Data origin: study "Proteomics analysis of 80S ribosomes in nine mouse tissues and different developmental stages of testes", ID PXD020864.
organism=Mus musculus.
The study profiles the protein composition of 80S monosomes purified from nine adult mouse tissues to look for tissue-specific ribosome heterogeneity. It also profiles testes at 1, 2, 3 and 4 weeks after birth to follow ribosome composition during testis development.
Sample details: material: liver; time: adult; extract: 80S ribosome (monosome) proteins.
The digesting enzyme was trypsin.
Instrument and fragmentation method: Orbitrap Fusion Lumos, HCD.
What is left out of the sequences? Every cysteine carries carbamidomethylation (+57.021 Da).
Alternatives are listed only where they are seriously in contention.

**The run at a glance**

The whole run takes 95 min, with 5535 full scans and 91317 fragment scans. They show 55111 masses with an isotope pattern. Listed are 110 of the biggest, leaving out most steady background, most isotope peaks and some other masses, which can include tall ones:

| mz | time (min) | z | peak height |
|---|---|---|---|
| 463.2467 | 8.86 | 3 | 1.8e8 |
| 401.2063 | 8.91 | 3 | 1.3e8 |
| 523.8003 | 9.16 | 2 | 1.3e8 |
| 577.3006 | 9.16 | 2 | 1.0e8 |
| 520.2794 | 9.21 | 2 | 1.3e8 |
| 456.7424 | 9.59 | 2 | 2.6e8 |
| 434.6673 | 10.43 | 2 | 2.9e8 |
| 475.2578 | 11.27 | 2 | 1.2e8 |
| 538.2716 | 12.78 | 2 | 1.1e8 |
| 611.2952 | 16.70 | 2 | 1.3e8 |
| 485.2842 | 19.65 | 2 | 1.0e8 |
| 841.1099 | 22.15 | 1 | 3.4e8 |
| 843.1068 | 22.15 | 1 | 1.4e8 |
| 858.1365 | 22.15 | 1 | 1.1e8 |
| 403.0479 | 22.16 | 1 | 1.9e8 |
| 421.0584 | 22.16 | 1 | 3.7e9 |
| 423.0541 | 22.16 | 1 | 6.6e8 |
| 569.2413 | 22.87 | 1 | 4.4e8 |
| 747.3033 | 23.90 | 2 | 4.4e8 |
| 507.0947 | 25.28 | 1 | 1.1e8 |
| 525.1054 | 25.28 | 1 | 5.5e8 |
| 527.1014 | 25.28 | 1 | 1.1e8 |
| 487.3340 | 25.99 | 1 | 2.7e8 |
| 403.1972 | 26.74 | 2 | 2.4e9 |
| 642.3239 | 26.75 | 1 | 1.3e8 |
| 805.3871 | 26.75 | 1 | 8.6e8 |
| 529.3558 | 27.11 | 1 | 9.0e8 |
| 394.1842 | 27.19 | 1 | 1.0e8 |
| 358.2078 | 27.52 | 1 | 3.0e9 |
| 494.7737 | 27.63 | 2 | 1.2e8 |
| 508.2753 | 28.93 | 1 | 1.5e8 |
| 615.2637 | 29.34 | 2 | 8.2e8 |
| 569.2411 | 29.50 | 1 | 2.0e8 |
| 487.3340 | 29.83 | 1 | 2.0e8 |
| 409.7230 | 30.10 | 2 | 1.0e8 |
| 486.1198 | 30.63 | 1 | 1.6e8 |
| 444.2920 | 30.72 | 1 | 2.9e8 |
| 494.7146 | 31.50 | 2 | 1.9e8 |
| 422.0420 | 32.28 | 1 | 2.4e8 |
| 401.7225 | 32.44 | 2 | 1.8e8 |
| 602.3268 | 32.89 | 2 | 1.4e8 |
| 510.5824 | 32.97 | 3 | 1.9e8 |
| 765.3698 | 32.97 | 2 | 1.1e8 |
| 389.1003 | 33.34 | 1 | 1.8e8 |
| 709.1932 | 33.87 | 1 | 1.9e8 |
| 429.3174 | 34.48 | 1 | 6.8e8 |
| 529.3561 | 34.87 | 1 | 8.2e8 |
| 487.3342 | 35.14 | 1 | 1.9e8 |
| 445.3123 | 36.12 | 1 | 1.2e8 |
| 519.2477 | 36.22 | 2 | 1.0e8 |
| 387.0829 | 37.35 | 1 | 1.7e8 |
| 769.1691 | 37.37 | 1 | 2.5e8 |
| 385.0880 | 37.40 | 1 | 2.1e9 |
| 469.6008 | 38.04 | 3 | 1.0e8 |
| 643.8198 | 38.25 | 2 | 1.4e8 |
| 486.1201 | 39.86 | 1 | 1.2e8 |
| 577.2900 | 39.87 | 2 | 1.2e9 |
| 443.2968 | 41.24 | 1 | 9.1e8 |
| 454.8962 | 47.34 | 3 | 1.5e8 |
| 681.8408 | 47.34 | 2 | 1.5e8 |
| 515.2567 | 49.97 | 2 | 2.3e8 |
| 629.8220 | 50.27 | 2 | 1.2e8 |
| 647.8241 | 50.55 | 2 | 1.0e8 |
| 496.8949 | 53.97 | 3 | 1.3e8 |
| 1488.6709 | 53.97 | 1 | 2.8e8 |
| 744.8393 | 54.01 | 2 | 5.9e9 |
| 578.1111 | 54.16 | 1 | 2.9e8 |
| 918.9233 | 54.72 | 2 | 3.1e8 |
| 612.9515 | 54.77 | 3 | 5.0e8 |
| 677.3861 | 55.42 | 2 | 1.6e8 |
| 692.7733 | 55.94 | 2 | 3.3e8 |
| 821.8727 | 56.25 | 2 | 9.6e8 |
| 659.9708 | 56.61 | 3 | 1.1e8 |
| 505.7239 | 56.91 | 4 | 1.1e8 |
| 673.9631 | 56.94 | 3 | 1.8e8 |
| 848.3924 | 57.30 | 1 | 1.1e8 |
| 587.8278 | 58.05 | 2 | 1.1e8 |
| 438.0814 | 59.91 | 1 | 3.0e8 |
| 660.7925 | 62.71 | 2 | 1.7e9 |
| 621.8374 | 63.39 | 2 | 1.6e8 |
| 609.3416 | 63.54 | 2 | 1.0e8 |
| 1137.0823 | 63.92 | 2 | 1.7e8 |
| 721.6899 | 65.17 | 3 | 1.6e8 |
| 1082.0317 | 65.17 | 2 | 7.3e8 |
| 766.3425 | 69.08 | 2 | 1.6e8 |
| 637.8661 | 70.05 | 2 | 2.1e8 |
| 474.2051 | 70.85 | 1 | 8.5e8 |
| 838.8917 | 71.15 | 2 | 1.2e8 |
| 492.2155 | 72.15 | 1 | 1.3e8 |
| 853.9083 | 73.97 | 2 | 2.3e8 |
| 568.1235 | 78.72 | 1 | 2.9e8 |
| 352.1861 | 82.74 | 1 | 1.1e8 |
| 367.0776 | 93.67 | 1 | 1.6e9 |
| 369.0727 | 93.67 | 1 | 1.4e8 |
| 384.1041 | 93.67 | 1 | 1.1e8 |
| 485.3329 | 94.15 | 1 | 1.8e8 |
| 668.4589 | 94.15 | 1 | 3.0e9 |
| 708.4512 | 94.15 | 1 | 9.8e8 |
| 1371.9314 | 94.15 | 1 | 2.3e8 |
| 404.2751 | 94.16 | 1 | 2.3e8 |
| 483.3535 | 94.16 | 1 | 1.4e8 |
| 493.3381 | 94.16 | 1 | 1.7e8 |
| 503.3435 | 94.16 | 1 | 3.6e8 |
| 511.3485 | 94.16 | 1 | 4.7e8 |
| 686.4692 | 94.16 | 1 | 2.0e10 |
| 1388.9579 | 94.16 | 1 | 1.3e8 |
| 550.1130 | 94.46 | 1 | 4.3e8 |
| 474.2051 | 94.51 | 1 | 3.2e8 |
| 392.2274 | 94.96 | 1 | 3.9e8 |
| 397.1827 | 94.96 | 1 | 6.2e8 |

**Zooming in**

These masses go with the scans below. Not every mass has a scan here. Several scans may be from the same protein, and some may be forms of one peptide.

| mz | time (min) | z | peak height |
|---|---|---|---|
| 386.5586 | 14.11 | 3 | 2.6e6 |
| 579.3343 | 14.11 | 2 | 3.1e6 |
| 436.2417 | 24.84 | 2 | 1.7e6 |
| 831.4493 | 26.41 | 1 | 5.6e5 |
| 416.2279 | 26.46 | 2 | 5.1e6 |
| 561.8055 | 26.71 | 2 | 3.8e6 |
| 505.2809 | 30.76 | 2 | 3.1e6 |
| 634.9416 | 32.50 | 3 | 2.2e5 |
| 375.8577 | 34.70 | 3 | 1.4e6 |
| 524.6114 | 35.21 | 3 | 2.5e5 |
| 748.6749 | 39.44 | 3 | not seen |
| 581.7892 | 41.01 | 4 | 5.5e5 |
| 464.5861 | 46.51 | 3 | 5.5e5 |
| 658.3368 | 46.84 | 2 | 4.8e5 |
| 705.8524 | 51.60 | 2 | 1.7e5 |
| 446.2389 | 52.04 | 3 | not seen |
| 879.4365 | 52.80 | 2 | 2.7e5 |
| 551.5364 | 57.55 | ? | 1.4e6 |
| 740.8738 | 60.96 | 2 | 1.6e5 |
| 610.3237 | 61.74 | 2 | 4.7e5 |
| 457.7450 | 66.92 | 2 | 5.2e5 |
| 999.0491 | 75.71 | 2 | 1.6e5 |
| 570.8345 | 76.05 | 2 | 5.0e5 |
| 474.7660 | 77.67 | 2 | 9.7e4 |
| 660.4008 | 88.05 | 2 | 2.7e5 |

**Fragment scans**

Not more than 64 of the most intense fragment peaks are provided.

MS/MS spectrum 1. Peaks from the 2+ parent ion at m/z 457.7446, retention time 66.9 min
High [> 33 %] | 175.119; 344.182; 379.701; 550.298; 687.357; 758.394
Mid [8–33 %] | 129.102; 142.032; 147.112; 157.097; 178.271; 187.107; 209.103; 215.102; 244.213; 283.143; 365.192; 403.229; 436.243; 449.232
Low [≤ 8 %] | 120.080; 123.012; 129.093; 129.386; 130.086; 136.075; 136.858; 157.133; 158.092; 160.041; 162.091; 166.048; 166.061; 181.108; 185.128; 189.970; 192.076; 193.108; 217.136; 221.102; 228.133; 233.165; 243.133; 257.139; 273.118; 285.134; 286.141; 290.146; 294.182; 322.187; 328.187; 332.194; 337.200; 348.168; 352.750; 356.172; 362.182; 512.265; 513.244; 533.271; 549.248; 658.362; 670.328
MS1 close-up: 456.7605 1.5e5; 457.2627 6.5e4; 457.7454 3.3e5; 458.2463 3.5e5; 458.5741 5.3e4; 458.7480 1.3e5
Peak identities: [(175.119, "y1"), (290.146, "y2"), (403.229, "y3"), (550.298, "y4"), (687.357, "y5"), (344.182, "y5++"), (758.394, "y6"), (379.701, "y6++"), (157.097, "b1"), (228.133, "b2"), (365.192, "b3"), (512.265, "b4"), (158.092, "y1-NH3"), (273.118, "y2-NH3"), (533.271, "y4-NH3"), (670.328, "y5-NH3"), (129.102, "a1"), (337.200, "a3"), (449.232, "precursor-NH3++"), (181.108, "int(AH-CO)"), (209.103, "int(AH)"), (257.139, "int(HF-CO)"), (285.134, "int(HF)"), (356.172, "int(AHF)"), (513.244, "int(HFLD)"), (120.080, "immonium F")]
Hits:
1) [+43.0058]-IAHFLDR (fairly confident, 85%)

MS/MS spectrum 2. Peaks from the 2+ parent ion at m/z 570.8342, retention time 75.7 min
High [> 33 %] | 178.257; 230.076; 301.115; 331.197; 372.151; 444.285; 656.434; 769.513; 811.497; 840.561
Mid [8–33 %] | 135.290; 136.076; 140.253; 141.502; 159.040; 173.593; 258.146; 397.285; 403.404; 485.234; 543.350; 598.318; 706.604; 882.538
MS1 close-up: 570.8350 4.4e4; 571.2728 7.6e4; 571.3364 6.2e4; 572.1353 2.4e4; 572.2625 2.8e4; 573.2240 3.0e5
Peak identities: [(331.197, "y3"), (444.285, "y4"), (543.350, "y5"), (656.434, "y6"), (769.513, "y7"), (840.561, "y8"), (159.040, "b1"), (230.076, "b2"), (301.115, "b3"), (372.151, "b4"), (485.234, "b5"), (598.318, "b6")]
Hits:
1) [+43.0058]-DAAAILVLPSK (fairly confident, 90%)

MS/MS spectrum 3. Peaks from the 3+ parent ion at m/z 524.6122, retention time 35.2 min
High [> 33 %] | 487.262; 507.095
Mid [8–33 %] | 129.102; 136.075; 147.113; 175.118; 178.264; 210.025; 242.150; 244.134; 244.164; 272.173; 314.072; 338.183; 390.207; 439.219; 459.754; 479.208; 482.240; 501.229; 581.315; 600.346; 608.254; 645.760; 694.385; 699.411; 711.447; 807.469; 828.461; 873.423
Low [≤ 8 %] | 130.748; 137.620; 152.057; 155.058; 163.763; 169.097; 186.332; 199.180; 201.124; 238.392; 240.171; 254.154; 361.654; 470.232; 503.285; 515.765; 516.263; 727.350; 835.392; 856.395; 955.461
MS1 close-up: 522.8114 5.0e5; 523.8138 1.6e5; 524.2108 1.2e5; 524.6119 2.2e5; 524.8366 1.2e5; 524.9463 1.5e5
Peak identities: [(175.118, "y1"), (390.207, "y3"), (487.262, "y4"), (244.134, "y4++"), (600.346, "y5"), (699.411, "y6"), (828.461, "y7"), (873.423, "b8"), (470.232, "y4-NH3"), (727.350, "b7-NH3"), (856.395, "b8-NH3"), (955.461, "b9-NH3")]
Hits:
1) QKAGEMVEVLPSQR (fairly confident, 90%)

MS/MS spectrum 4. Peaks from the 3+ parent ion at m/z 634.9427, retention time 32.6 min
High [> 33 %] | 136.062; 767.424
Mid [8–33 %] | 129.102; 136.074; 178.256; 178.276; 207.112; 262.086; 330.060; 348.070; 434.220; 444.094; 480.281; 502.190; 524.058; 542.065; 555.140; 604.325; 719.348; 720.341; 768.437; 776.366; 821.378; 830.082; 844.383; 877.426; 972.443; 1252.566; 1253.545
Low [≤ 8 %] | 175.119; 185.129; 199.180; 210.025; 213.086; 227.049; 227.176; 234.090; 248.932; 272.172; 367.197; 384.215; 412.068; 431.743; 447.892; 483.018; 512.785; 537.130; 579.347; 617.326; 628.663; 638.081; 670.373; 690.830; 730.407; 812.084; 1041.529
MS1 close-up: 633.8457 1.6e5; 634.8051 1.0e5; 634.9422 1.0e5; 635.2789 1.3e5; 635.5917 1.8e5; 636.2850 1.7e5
Peak identities: [(175.119, "y1"), (434.220, "y3"), (604.325, "y5"), (719.348, "y6"), (776.366, "y7"), (877.426, "y8"), (1252.566, "y11"), (690.830, "y12++"), (821.378, "y14++"), (262.086, "b2"), (234.090, "a2"), (136.074, "immonium Y")]
Hits:
1) TCTCKPDYTGDGIVCR (confident, 99%)

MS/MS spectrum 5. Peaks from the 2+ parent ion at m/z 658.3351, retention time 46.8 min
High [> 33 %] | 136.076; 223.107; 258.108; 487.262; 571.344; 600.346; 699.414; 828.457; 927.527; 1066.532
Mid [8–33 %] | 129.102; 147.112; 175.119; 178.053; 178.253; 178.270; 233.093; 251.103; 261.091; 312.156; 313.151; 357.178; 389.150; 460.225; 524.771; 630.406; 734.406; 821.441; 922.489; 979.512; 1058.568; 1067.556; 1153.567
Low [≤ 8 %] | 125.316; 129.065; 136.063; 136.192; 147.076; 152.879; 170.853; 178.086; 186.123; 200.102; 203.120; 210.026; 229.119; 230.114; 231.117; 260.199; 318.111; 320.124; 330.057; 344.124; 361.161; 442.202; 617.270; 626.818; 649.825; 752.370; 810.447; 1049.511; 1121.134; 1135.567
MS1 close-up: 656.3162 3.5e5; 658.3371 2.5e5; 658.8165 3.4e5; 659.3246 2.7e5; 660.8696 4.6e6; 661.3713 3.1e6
Against scan 3, this peptide measures about 256.16 Da lighter. Shared peaks include that scan's y1, y4, y5, y6 and y7.
Peak identities: [(175.119, "y1"), (487.262, "y4"), (600.346, "y5"), (699.414, "y6"), (828.457, "y7"), (927.527, "y8"), (1058.568, "y9"), (129.065, "b2"), (258.108, "b3"), (389.150, "b4"), (810.447, "y7-H2O"), (230.114, "a3"), (649.825, "precursor-NH3++"), (203.120, "int(MV-CO)"), (229.119, "int(VE)"), (231.117, "int(MV)"), (261.091, "int(EM)"), (313.151, "int(PSQ)"), (318.111, "int(GEM)")]
Hits:
1) AGEMVEVLPSQR (confident, 99%)

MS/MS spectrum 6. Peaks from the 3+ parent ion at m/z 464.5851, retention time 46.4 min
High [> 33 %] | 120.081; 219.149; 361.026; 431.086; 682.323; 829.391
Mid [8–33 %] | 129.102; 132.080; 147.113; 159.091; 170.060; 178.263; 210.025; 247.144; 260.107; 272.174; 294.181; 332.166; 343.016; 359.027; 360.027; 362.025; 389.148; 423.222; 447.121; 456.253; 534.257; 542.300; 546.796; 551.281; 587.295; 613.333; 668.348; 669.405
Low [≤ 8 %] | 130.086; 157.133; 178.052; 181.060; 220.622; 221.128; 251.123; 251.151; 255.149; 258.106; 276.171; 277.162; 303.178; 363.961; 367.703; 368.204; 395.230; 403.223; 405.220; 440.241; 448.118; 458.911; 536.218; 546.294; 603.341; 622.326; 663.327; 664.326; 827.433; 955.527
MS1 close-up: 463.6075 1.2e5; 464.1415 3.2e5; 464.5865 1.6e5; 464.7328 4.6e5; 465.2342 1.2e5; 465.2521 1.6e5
Peak identities: [(147.113, "y1"), (294.181, "y2"), (395.230, "y3"), (542.300, "y4"), (613.333, "y5"), (827.433, "y7"), (955.527, "y8"), (546.796, "y9++"), (603.341, "y10++"), (129.102, "y1-H2O"), (130.086, "y1-NH3"), (276.171, "y2-H2O"), (405.220, "y7-H2O++"), (663.327, "b5-NH3"), (332.166, "b5-NH3++"), (272.174, "a2"), (458.911, "precursor-NH3+++"), (120.081, "immonium F"), (159.091, "immonium W")]
Hits:
1) WLHKDVAFTFK (confident, 99%)
Probably co-isolated: VFMQEFK, 2+, precursor 464.73. Ions: b2 247.144, y3 423.222, y4 551.281, y5 682.323, y6 829.391

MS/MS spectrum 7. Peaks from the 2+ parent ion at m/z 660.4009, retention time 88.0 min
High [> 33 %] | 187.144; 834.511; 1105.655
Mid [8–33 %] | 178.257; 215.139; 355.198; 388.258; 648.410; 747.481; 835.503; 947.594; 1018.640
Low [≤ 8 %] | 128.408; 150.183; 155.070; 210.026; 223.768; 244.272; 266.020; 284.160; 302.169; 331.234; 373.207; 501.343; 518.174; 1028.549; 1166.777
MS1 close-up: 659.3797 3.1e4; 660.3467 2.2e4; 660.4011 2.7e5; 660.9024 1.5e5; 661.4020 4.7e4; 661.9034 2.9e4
Peak identities: [(331.234, "y3"), (388.258, "y4"), (501.343, "y5"), (648.410, "y6"), (747.481, "y7"), (834.511, "y8"), (947.594, "y9"), (1018.640, "y10"), (1105.655, "y11"), (215.139, "b2"), (302.169, "b3"), (373.207, "b4"), (284.160, "b3-H2O"), (355.198, "b4-H2O"), (187.144, "a2")]
Hits:
1) TISALSVFLGLAK (confident, 99%)

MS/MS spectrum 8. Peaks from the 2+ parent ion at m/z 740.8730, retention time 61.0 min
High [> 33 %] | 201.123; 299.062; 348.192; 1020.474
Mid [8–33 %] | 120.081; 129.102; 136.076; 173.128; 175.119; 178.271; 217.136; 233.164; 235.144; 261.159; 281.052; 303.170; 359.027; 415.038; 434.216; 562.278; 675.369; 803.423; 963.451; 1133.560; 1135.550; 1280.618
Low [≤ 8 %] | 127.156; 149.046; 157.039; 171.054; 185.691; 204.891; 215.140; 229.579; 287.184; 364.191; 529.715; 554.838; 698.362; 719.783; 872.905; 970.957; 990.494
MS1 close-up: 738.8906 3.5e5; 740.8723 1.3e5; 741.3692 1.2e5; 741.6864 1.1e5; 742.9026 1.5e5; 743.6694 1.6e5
Peak identities: [(175.119, "y1"), (434.216, "y3"), (562.278, "y4"), (675.369, "y5"), (803.423, "y6"), (963.451, "y7"), (1020.474, "y8"), (1133.560, "y9"), (1280.618, "y10"), (201.123, "b2"), (348.192, "b3"), (173.128, "a2"), (233.164, "int(IF-CO)"), (261.159, "int(IF)"), (120.081, "immonium F")]
Hits:
1) SIFIGCQLQCVR (confident, 99%)

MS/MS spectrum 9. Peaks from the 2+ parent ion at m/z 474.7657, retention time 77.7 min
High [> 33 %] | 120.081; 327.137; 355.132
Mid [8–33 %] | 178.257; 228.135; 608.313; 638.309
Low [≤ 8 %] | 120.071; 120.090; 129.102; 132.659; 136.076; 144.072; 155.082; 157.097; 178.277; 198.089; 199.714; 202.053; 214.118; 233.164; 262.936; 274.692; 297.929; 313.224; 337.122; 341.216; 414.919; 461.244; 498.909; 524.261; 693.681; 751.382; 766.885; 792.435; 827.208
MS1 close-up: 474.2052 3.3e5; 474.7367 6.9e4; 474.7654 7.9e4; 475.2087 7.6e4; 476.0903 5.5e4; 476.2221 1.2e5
Peak identities: [(461.244, "y5"), (608.313, "y6"), (792.435, "y8"), (157.097, "b1"), (228.135, "b2"), (341.216, "b3"), (129.102, "a1"), (313.224, "a3"), (120.081, "immonium F")]
Hits:
1) [+43.0058]-IAIFGATGR (fairly confident, 90%)

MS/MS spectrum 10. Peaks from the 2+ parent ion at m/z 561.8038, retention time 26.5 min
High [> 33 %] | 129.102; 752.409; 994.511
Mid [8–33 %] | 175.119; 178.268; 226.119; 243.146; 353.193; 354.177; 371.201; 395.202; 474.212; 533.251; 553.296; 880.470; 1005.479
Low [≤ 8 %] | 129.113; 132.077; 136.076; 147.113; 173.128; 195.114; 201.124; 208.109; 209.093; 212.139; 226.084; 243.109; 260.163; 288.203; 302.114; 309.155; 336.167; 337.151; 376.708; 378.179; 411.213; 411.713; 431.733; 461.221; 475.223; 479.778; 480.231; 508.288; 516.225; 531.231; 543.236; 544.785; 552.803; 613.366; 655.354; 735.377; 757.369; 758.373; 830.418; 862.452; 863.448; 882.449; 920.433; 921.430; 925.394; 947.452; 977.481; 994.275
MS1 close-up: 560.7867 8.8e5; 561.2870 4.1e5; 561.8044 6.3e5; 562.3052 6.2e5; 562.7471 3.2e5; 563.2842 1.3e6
Peak identities: [(175.119, "y1"), (395.202, "y3"), (508.288, "y4"), (655.354, "y5"), (752.409, "y6"), (376.708, "y6++"), (880.470, "y7"), (994.511, "y8"), (243.146, "b2"), (371.201, "b3"), (378.179, "y3-NH3"), (735.377, "y6-NH3"), (863.448, "y7-NH3"), (977.481, "y8-NH3"), (226.119, "b2-NH3"), (353.193, "b3-H2O"), (354.177, "b3-NH3"), (552.803, "precursor-H2O++"), (553.296, "precursor-NH3++"), (243.109, "int(NQ)"), (129.113, "immonium R"), (136.076, "immonium Y")]
Hits:
1) KNQPFLGYR (confident, 99%)

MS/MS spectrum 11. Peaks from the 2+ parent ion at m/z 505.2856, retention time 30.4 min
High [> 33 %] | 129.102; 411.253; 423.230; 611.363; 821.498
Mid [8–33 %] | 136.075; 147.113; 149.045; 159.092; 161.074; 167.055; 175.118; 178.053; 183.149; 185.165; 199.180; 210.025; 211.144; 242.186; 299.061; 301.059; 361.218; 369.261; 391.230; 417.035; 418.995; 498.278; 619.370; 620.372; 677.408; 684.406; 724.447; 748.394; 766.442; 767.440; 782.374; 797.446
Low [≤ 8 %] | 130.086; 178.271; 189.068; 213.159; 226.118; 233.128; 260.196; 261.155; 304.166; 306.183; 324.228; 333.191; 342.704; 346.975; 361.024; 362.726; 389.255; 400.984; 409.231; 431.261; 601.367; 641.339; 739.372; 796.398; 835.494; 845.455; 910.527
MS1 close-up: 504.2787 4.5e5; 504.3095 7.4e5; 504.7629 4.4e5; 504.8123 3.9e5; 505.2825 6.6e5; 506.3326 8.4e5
Peak identities: [(175.118, "y1"), (361.218, "y3"), (498.278, "y4"), (611.363, "y5"), (306.183, "y5++"), (724.447, "y6"), (362.726, "y6++"), (821.498, "y7"), (411.253, "y7++"), (189.068, "b2"), (161.074, "a2"), (324.228, "int(PLL)")]
Hits:
1) GMPLLHSVR (confident, 99%)

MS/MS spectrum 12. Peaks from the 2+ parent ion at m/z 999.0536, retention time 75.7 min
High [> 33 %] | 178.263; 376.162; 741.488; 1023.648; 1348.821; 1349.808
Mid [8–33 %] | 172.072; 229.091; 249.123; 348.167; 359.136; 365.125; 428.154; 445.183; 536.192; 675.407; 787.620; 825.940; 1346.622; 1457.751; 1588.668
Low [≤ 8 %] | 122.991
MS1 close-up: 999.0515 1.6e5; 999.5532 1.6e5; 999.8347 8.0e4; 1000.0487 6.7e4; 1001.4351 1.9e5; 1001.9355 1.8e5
Peak identities: [(741.488, "y7"), (1023.648, "y10"), (1348.821, "y13"), (172.072, "b1"), (229.091, "b2"), (376.162, "b3"), (536.192, "b4"), (359.136, "b3-NH3"), (348.167, "a3"), (365.125, "int(GFC)")]
Hits:
1) [+43.0058]-QGFCIPVEPGKPGLLLTK (tentative, 40%)

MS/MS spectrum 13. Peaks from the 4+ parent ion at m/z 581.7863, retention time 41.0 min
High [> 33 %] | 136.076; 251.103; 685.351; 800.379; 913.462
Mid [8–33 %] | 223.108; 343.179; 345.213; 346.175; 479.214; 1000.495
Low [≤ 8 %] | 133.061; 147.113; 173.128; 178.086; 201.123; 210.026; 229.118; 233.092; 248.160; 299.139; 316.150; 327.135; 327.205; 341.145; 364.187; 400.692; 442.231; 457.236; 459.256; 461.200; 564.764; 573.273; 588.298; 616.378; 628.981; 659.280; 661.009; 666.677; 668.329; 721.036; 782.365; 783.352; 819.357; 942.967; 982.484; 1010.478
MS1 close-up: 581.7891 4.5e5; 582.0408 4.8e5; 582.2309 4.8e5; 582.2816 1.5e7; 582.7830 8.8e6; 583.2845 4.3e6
Peak identities: [(616.378, "y6"), (942.967, "y16++"), (628.981, "y16+++"), (666.677, "y17+++"), (721.036, "y18+++"), (327.135, "b2"), (299.139, "a2"), (136.076, "immonium Y")]
Hits:
1) YYLSNQERPQYEHSVVVGR (tentative, 60%)
Probably co-isolated: YSLDPENPTK, 2+, precursor 582.28. Ions: y1 147.113, y2 248.160, b2 251.103, y3 345.213, b3 364.187, y4 459.256, b4 479.214, y5 588.298, y6 685.351, y7 800.379, b7 819.357, y8 913.462, y9 1000.495

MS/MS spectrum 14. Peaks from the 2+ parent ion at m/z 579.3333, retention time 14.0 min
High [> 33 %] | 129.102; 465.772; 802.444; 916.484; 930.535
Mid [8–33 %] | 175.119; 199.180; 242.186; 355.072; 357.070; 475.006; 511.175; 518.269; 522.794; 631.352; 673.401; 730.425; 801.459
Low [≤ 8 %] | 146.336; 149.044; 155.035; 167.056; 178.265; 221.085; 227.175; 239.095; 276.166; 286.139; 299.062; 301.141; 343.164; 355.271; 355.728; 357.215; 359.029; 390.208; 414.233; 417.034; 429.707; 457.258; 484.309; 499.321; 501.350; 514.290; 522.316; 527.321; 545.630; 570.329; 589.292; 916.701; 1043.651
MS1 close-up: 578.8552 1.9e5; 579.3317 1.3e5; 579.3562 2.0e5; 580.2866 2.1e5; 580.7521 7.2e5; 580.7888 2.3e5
Peak identities: [(175.119, "y1"), (276.166, "y2"), (390.208, "y3"), (518.269, "y4"), (631.352, "y5"), (730.425, "y6"), (801.459, "y7"), (916.484, "y8"), (522.794, "y9++"), (242.186, "b2"), (357.215, "b3"), (527.321, "b5"), (499.321, "a5"), (570.329, "precursor-H2O++"), (286.139, "int(DAV)"), (414.233, "int(KDAV)")]
Hits:
1) LKDAVIQNTR (confident, 99%)

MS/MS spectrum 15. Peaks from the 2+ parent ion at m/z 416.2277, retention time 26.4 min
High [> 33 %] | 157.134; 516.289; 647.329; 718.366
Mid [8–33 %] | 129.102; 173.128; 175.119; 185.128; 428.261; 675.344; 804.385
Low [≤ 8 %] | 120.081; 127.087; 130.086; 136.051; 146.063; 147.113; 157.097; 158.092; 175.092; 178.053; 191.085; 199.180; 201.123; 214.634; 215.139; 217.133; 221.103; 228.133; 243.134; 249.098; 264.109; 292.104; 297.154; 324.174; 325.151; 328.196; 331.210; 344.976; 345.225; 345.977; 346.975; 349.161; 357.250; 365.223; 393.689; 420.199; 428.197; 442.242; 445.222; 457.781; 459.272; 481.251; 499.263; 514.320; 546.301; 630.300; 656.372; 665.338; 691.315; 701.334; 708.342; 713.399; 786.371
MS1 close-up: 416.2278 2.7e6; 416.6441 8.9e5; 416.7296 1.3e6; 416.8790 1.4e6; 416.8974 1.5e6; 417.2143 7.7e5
Peak identities: [(175.119, "y1"), (345.225, "y3"), (459.272, "y4"), (516.289, "y5"), (647.329, "y6"), (718.366, "y7"), (185.128, "b2"), (158.092, "y1-NH3"), (328.196, "y3-NH3"), (442.242, "y4-NH3"), (499.263, "y5-NH3"), (630.300, "y6-NH3"), (701.334, "y7-NH3"), (157.134, "a2")]
Hits:
1) LAMGNGLR (confident, 99%)

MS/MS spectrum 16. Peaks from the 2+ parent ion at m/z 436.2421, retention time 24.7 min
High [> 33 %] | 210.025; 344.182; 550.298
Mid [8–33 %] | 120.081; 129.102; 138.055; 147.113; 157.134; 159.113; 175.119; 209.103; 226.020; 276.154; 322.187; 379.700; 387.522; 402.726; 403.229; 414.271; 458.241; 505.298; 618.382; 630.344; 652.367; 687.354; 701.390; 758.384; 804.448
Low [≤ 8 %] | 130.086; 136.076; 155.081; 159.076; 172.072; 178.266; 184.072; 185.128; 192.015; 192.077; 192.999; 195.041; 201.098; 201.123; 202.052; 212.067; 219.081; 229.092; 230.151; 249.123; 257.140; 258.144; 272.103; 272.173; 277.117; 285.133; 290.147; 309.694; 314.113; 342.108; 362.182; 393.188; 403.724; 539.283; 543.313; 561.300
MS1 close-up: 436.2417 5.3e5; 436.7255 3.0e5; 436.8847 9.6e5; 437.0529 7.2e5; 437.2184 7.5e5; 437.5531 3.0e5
Against scan 1, this peptide measures about 43.00 Da lighter. Recurring here: that scan's y1, y2, y3, y4, y5, y5++ and y6++. Moved by the same mass: scan 1's b2 to 185.128, b3 to 322.187.
Peak identities: [(175.119, "y1"), (290.147, "y2"), (403.229, "y3"), (550.298, "y4"), (687.354, "y5"), (344.182, "y5++"), (379.700, "y6++"), (185.128, "b2"), (322.187, "b3"), (157.134, "a2"), (120.081, "immonium F")]
Hits:
1) IAHFLDR (confident, 99%)

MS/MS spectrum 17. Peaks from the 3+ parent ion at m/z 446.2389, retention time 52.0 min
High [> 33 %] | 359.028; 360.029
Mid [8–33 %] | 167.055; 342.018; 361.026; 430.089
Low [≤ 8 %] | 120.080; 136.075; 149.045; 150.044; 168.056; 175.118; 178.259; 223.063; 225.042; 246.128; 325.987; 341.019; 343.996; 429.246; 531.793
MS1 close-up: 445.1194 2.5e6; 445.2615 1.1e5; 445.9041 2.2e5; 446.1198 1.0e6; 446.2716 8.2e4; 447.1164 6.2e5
Peak identities: [(175.118, "y1"), (531.793, "y8++"), (246.128, "a2"), (120.080, "immonium F"), (136.075, "immonium Y")]
Hits:
1) CIYNPLPFRR as its M+1 isotope (tentative, 40%)

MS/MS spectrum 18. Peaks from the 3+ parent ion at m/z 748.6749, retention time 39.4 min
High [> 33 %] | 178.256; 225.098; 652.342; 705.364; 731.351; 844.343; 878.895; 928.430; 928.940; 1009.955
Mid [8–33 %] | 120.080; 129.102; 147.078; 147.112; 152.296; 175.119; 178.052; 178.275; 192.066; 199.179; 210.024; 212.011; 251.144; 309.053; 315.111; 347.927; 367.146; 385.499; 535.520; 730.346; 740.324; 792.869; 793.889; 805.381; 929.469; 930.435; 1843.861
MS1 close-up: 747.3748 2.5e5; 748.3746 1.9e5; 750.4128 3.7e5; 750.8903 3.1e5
Peak identities: [(175.119, "y1"), (792.869, "y13++"), (878.895, "y15++"), (928.430, "y16++"), (1009.955, "y17++"), (225.098, "b2"), (928.940, "y16++ isotope")]
Hits:
1) SHYVGDGRDCEPEQLPLDR as its M+1 isotope (fairly confident, 90%)

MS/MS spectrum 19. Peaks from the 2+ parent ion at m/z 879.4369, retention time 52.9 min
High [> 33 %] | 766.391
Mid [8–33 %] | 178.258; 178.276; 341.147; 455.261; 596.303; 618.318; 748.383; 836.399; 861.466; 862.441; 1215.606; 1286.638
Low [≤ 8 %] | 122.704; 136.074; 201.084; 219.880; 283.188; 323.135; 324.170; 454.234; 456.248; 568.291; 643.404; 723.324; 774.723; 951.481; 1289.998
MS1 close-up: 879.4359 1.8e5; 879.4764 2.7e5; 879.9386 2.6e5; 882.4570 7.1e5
Peak identities: [(596.303, "y5"), (951.481, "y8"), (1215.606, "y10"), (1286.638, "y11"), (201.084, "b2"), (341.147, "b4-H2O"), (454.234, "b5-H2O"), (136.074, "immonium Y")]
Hits:
1) EAASIATYNQLSYAQK (fairly confident, 90%)

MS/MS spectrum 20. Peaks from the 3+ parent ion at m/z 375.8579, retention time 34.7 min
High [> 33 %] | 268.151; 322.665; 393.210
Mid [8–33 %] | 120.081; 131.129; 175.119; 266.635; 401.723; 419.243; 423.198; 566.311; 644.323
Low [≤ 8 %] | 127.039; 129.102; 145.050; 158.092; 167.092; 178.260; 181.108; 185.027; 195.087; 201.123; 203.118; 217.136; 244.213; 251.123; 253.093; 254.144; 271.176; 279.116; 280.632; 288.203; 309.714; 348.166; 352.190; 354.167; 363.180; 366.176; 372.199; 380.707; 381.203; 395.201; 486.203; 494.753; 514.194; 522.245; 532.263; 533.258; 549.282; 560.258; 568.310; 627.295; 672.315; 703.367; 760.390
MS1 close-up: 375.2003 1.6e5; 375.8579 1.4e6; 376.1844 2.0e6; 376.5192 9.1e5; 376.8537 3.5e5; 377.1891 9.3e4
Peak identities: [(175.119, "y1"), (288.203, "y2"), (419.243, "y3"), (566.311, "y4"), (703.367, "y5"), (352.190, "y5++"), (760.390, "y6"), (494.753, "y8++"), (253.093, "b2"), (366.176, "b3"), (423.198, "b4"), (560.258, "b5"), (280.632, "b5++"), (354.167, "b6++"), (158.092, "y1-NH3"), (271.176, "y2-NH3"), (549.282, "y4-NH3"), (348.166, "b3-H2O"), (395.201, "a4"), (532.263, "a5"), (120.081, "immonium F")]
Hits:
1) HDLGHFMLR (confident, 99%)

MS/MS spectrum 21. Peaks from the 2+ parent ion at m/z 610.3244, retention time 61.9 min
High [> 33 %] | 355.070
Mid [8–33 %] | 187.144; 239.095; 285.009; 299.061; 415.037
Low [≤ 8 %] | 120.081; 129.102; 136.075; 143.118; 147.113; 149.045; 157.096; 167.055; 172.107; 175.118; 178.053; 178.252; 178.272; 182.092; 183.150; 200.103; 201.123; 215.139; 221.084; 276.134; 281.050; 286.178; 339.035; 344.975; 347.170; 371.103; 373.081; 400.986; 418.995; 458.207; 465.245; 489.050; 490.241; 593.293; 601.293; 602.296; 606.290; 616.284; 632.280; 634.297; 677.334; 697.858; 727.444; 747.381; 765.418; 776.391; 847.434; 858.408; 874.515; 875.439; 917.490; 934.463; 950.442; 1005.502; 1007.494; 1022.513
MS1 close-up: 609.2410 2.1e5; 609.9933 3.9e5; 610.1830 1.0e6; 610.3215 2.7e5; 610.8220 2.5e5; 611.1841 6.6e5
Peak identities: [(147.113, "y1"), (606.290, "y5"), (677.334, "y6"), (776.391, "y7"), (847.434, "y8"), (934.463, "y9"), (1005.502, "y10"), (215.139, "b2"), (286.178, "b3"), (129.102, "y1-H2O"), (187.144, "a2")]
Hits:
1) TLASAVACLEGK (fairly confident, 90%)

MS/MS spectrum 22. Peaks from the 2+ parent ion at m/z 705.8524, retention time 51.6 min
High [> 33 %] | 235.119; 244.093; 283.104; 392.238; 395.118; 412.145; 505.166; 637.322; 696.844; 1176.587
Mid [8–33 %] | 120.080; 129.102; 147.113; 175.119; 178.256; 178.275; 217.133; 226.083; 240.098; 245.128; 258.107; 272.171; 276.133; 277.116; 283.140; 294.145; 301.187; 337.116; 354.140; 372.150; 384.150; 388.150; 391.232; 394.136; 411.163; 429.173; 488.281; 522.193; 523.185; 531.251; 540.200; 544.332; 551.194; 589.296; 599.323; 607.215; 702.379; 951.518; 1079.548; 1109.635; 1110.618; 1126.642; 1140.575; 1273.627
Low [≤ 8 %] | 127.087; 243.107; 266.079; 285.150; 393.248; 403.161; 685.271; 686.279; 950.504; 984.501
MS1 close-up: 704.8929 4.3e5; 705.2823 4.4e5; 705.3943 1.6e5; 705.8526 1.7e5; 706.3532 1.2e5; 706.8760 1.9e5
Peak identities: [(175.119, "y1"), (488.281, "y4"), (702.379, "y6"), (950.504, "y8"), (1079.548, "y9"), (1176.587, "y10"), (1273.627, "y11"), (637.322, "y11++"), (235.119, "b2"), (696.844, "precursor-H2O++"), (120.080, "immonium F")]
Hits:
1) HPPETFVDALER (confident, 99%)

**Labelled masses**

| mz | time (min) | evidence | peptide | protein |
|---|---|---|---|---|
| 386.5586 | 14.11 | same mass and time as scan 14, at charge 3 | LKDAVIQNTR | Slc27a5 |
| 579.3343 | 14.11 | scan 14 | LKDAVIQNTR | Slc27a5 |
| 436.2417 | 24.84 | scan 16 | IAHFLDR | Eif3e |
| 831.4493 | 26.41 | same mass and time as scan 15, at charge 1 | LAMGNGLR | Slc27a5 |
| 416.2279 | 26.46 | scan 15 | LAMGNGLR | Slc27a5 |
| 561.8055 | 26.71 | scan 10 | KNQPFLGYR | Slc27a5 |
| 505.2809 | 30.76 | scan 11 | GMPLLHSVR | Slc27a5 |
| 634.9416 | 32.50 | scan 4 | TCTCKPDYTGDGIVCR | Stab2 |
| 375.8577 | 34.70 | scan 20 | HDLGHFMLR | Blvrb |
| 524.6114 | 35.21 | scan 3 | QKAGEMVEVLPSQR | Sec14l4 |
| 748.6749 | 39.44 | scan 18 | SHYVGDGRDCEPEQLPLDR as its M+1 isotope | Stab2 |
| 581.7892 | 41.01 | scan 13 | YYLSNQERPQYEHSVVVGR (uncertain) | Sec14l4, if the peptide is right |
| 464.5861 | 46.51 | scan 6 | WLHKDVAFTFK | Slc27a5 |
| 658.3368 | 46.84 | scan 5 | AGEMVEVLPSQR | Sec14l4 |
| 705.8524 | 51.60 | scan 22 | HPPETFVDALER | Slc27a5 |
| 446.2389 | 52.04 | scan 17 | CIYNPLPFRR as its M+1 isotope (only a guess) | Stab2, if the peptide is right |
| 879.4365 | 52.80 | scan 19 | EAASIATYNQLSYAQK | Stab2 |
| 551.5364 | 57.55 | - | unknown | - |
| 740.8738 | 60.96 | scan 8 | SIFIGCQLQCVR | Stab2 |
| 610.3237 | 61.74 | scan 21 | TLASAVACLEGK | Brap |
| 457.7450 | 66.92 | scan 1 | [+43.0058]-IAHFLDR | Eif3e |
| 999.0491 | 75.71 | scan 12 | [+43.0058]-QGFCIPVEPGKPGLLLTK (only a guess) | Slc27a5, if the peptide is right |
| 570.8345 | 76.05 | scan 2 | [+43.0058]-DAAAILVLPSK | Slc27a5 |
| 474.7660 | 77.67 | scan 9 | [+43.0058]-IAIFGATGR | Blvrb |
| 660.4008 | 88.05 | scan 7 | TISALSVFLGLAK | Slc27a5 |

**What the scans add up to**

- Scans 2, 6, 7, 10, 11, 14, 15 and 22: 8 peptides of Long-chain fatty acid transport protein 5 (Slc27a5, Q4LDG0). These scans cover residues 85-95, 110-121, 162-195, 209-217, 404-411 and 500-508 of its 689 residues. Scan 12 may belong here too.
- Scans 3 and 5: 2 peptides of SEC14-like protein 4 (Sec14l4, Q8R0F9). These scans cover residues 328-341 of its 403 residues. Scan 13 may belong here too.
- Scans 4, 8, 18 and 19: 4 peptides of Stabilin-2 (Stab2, Q8R4U0). These scans cover residues 1325-1336, 1588-1603, 2163-2181 and 2231-2246 of its 2559 residues. Scan 17 may belong here too.
- Scans 9 and 20: 2 peptides of Flavin reductase (NADPH) (Blvrb, Q923D2). These scans cover residues 6-14 and 179-187 of its 206 residues.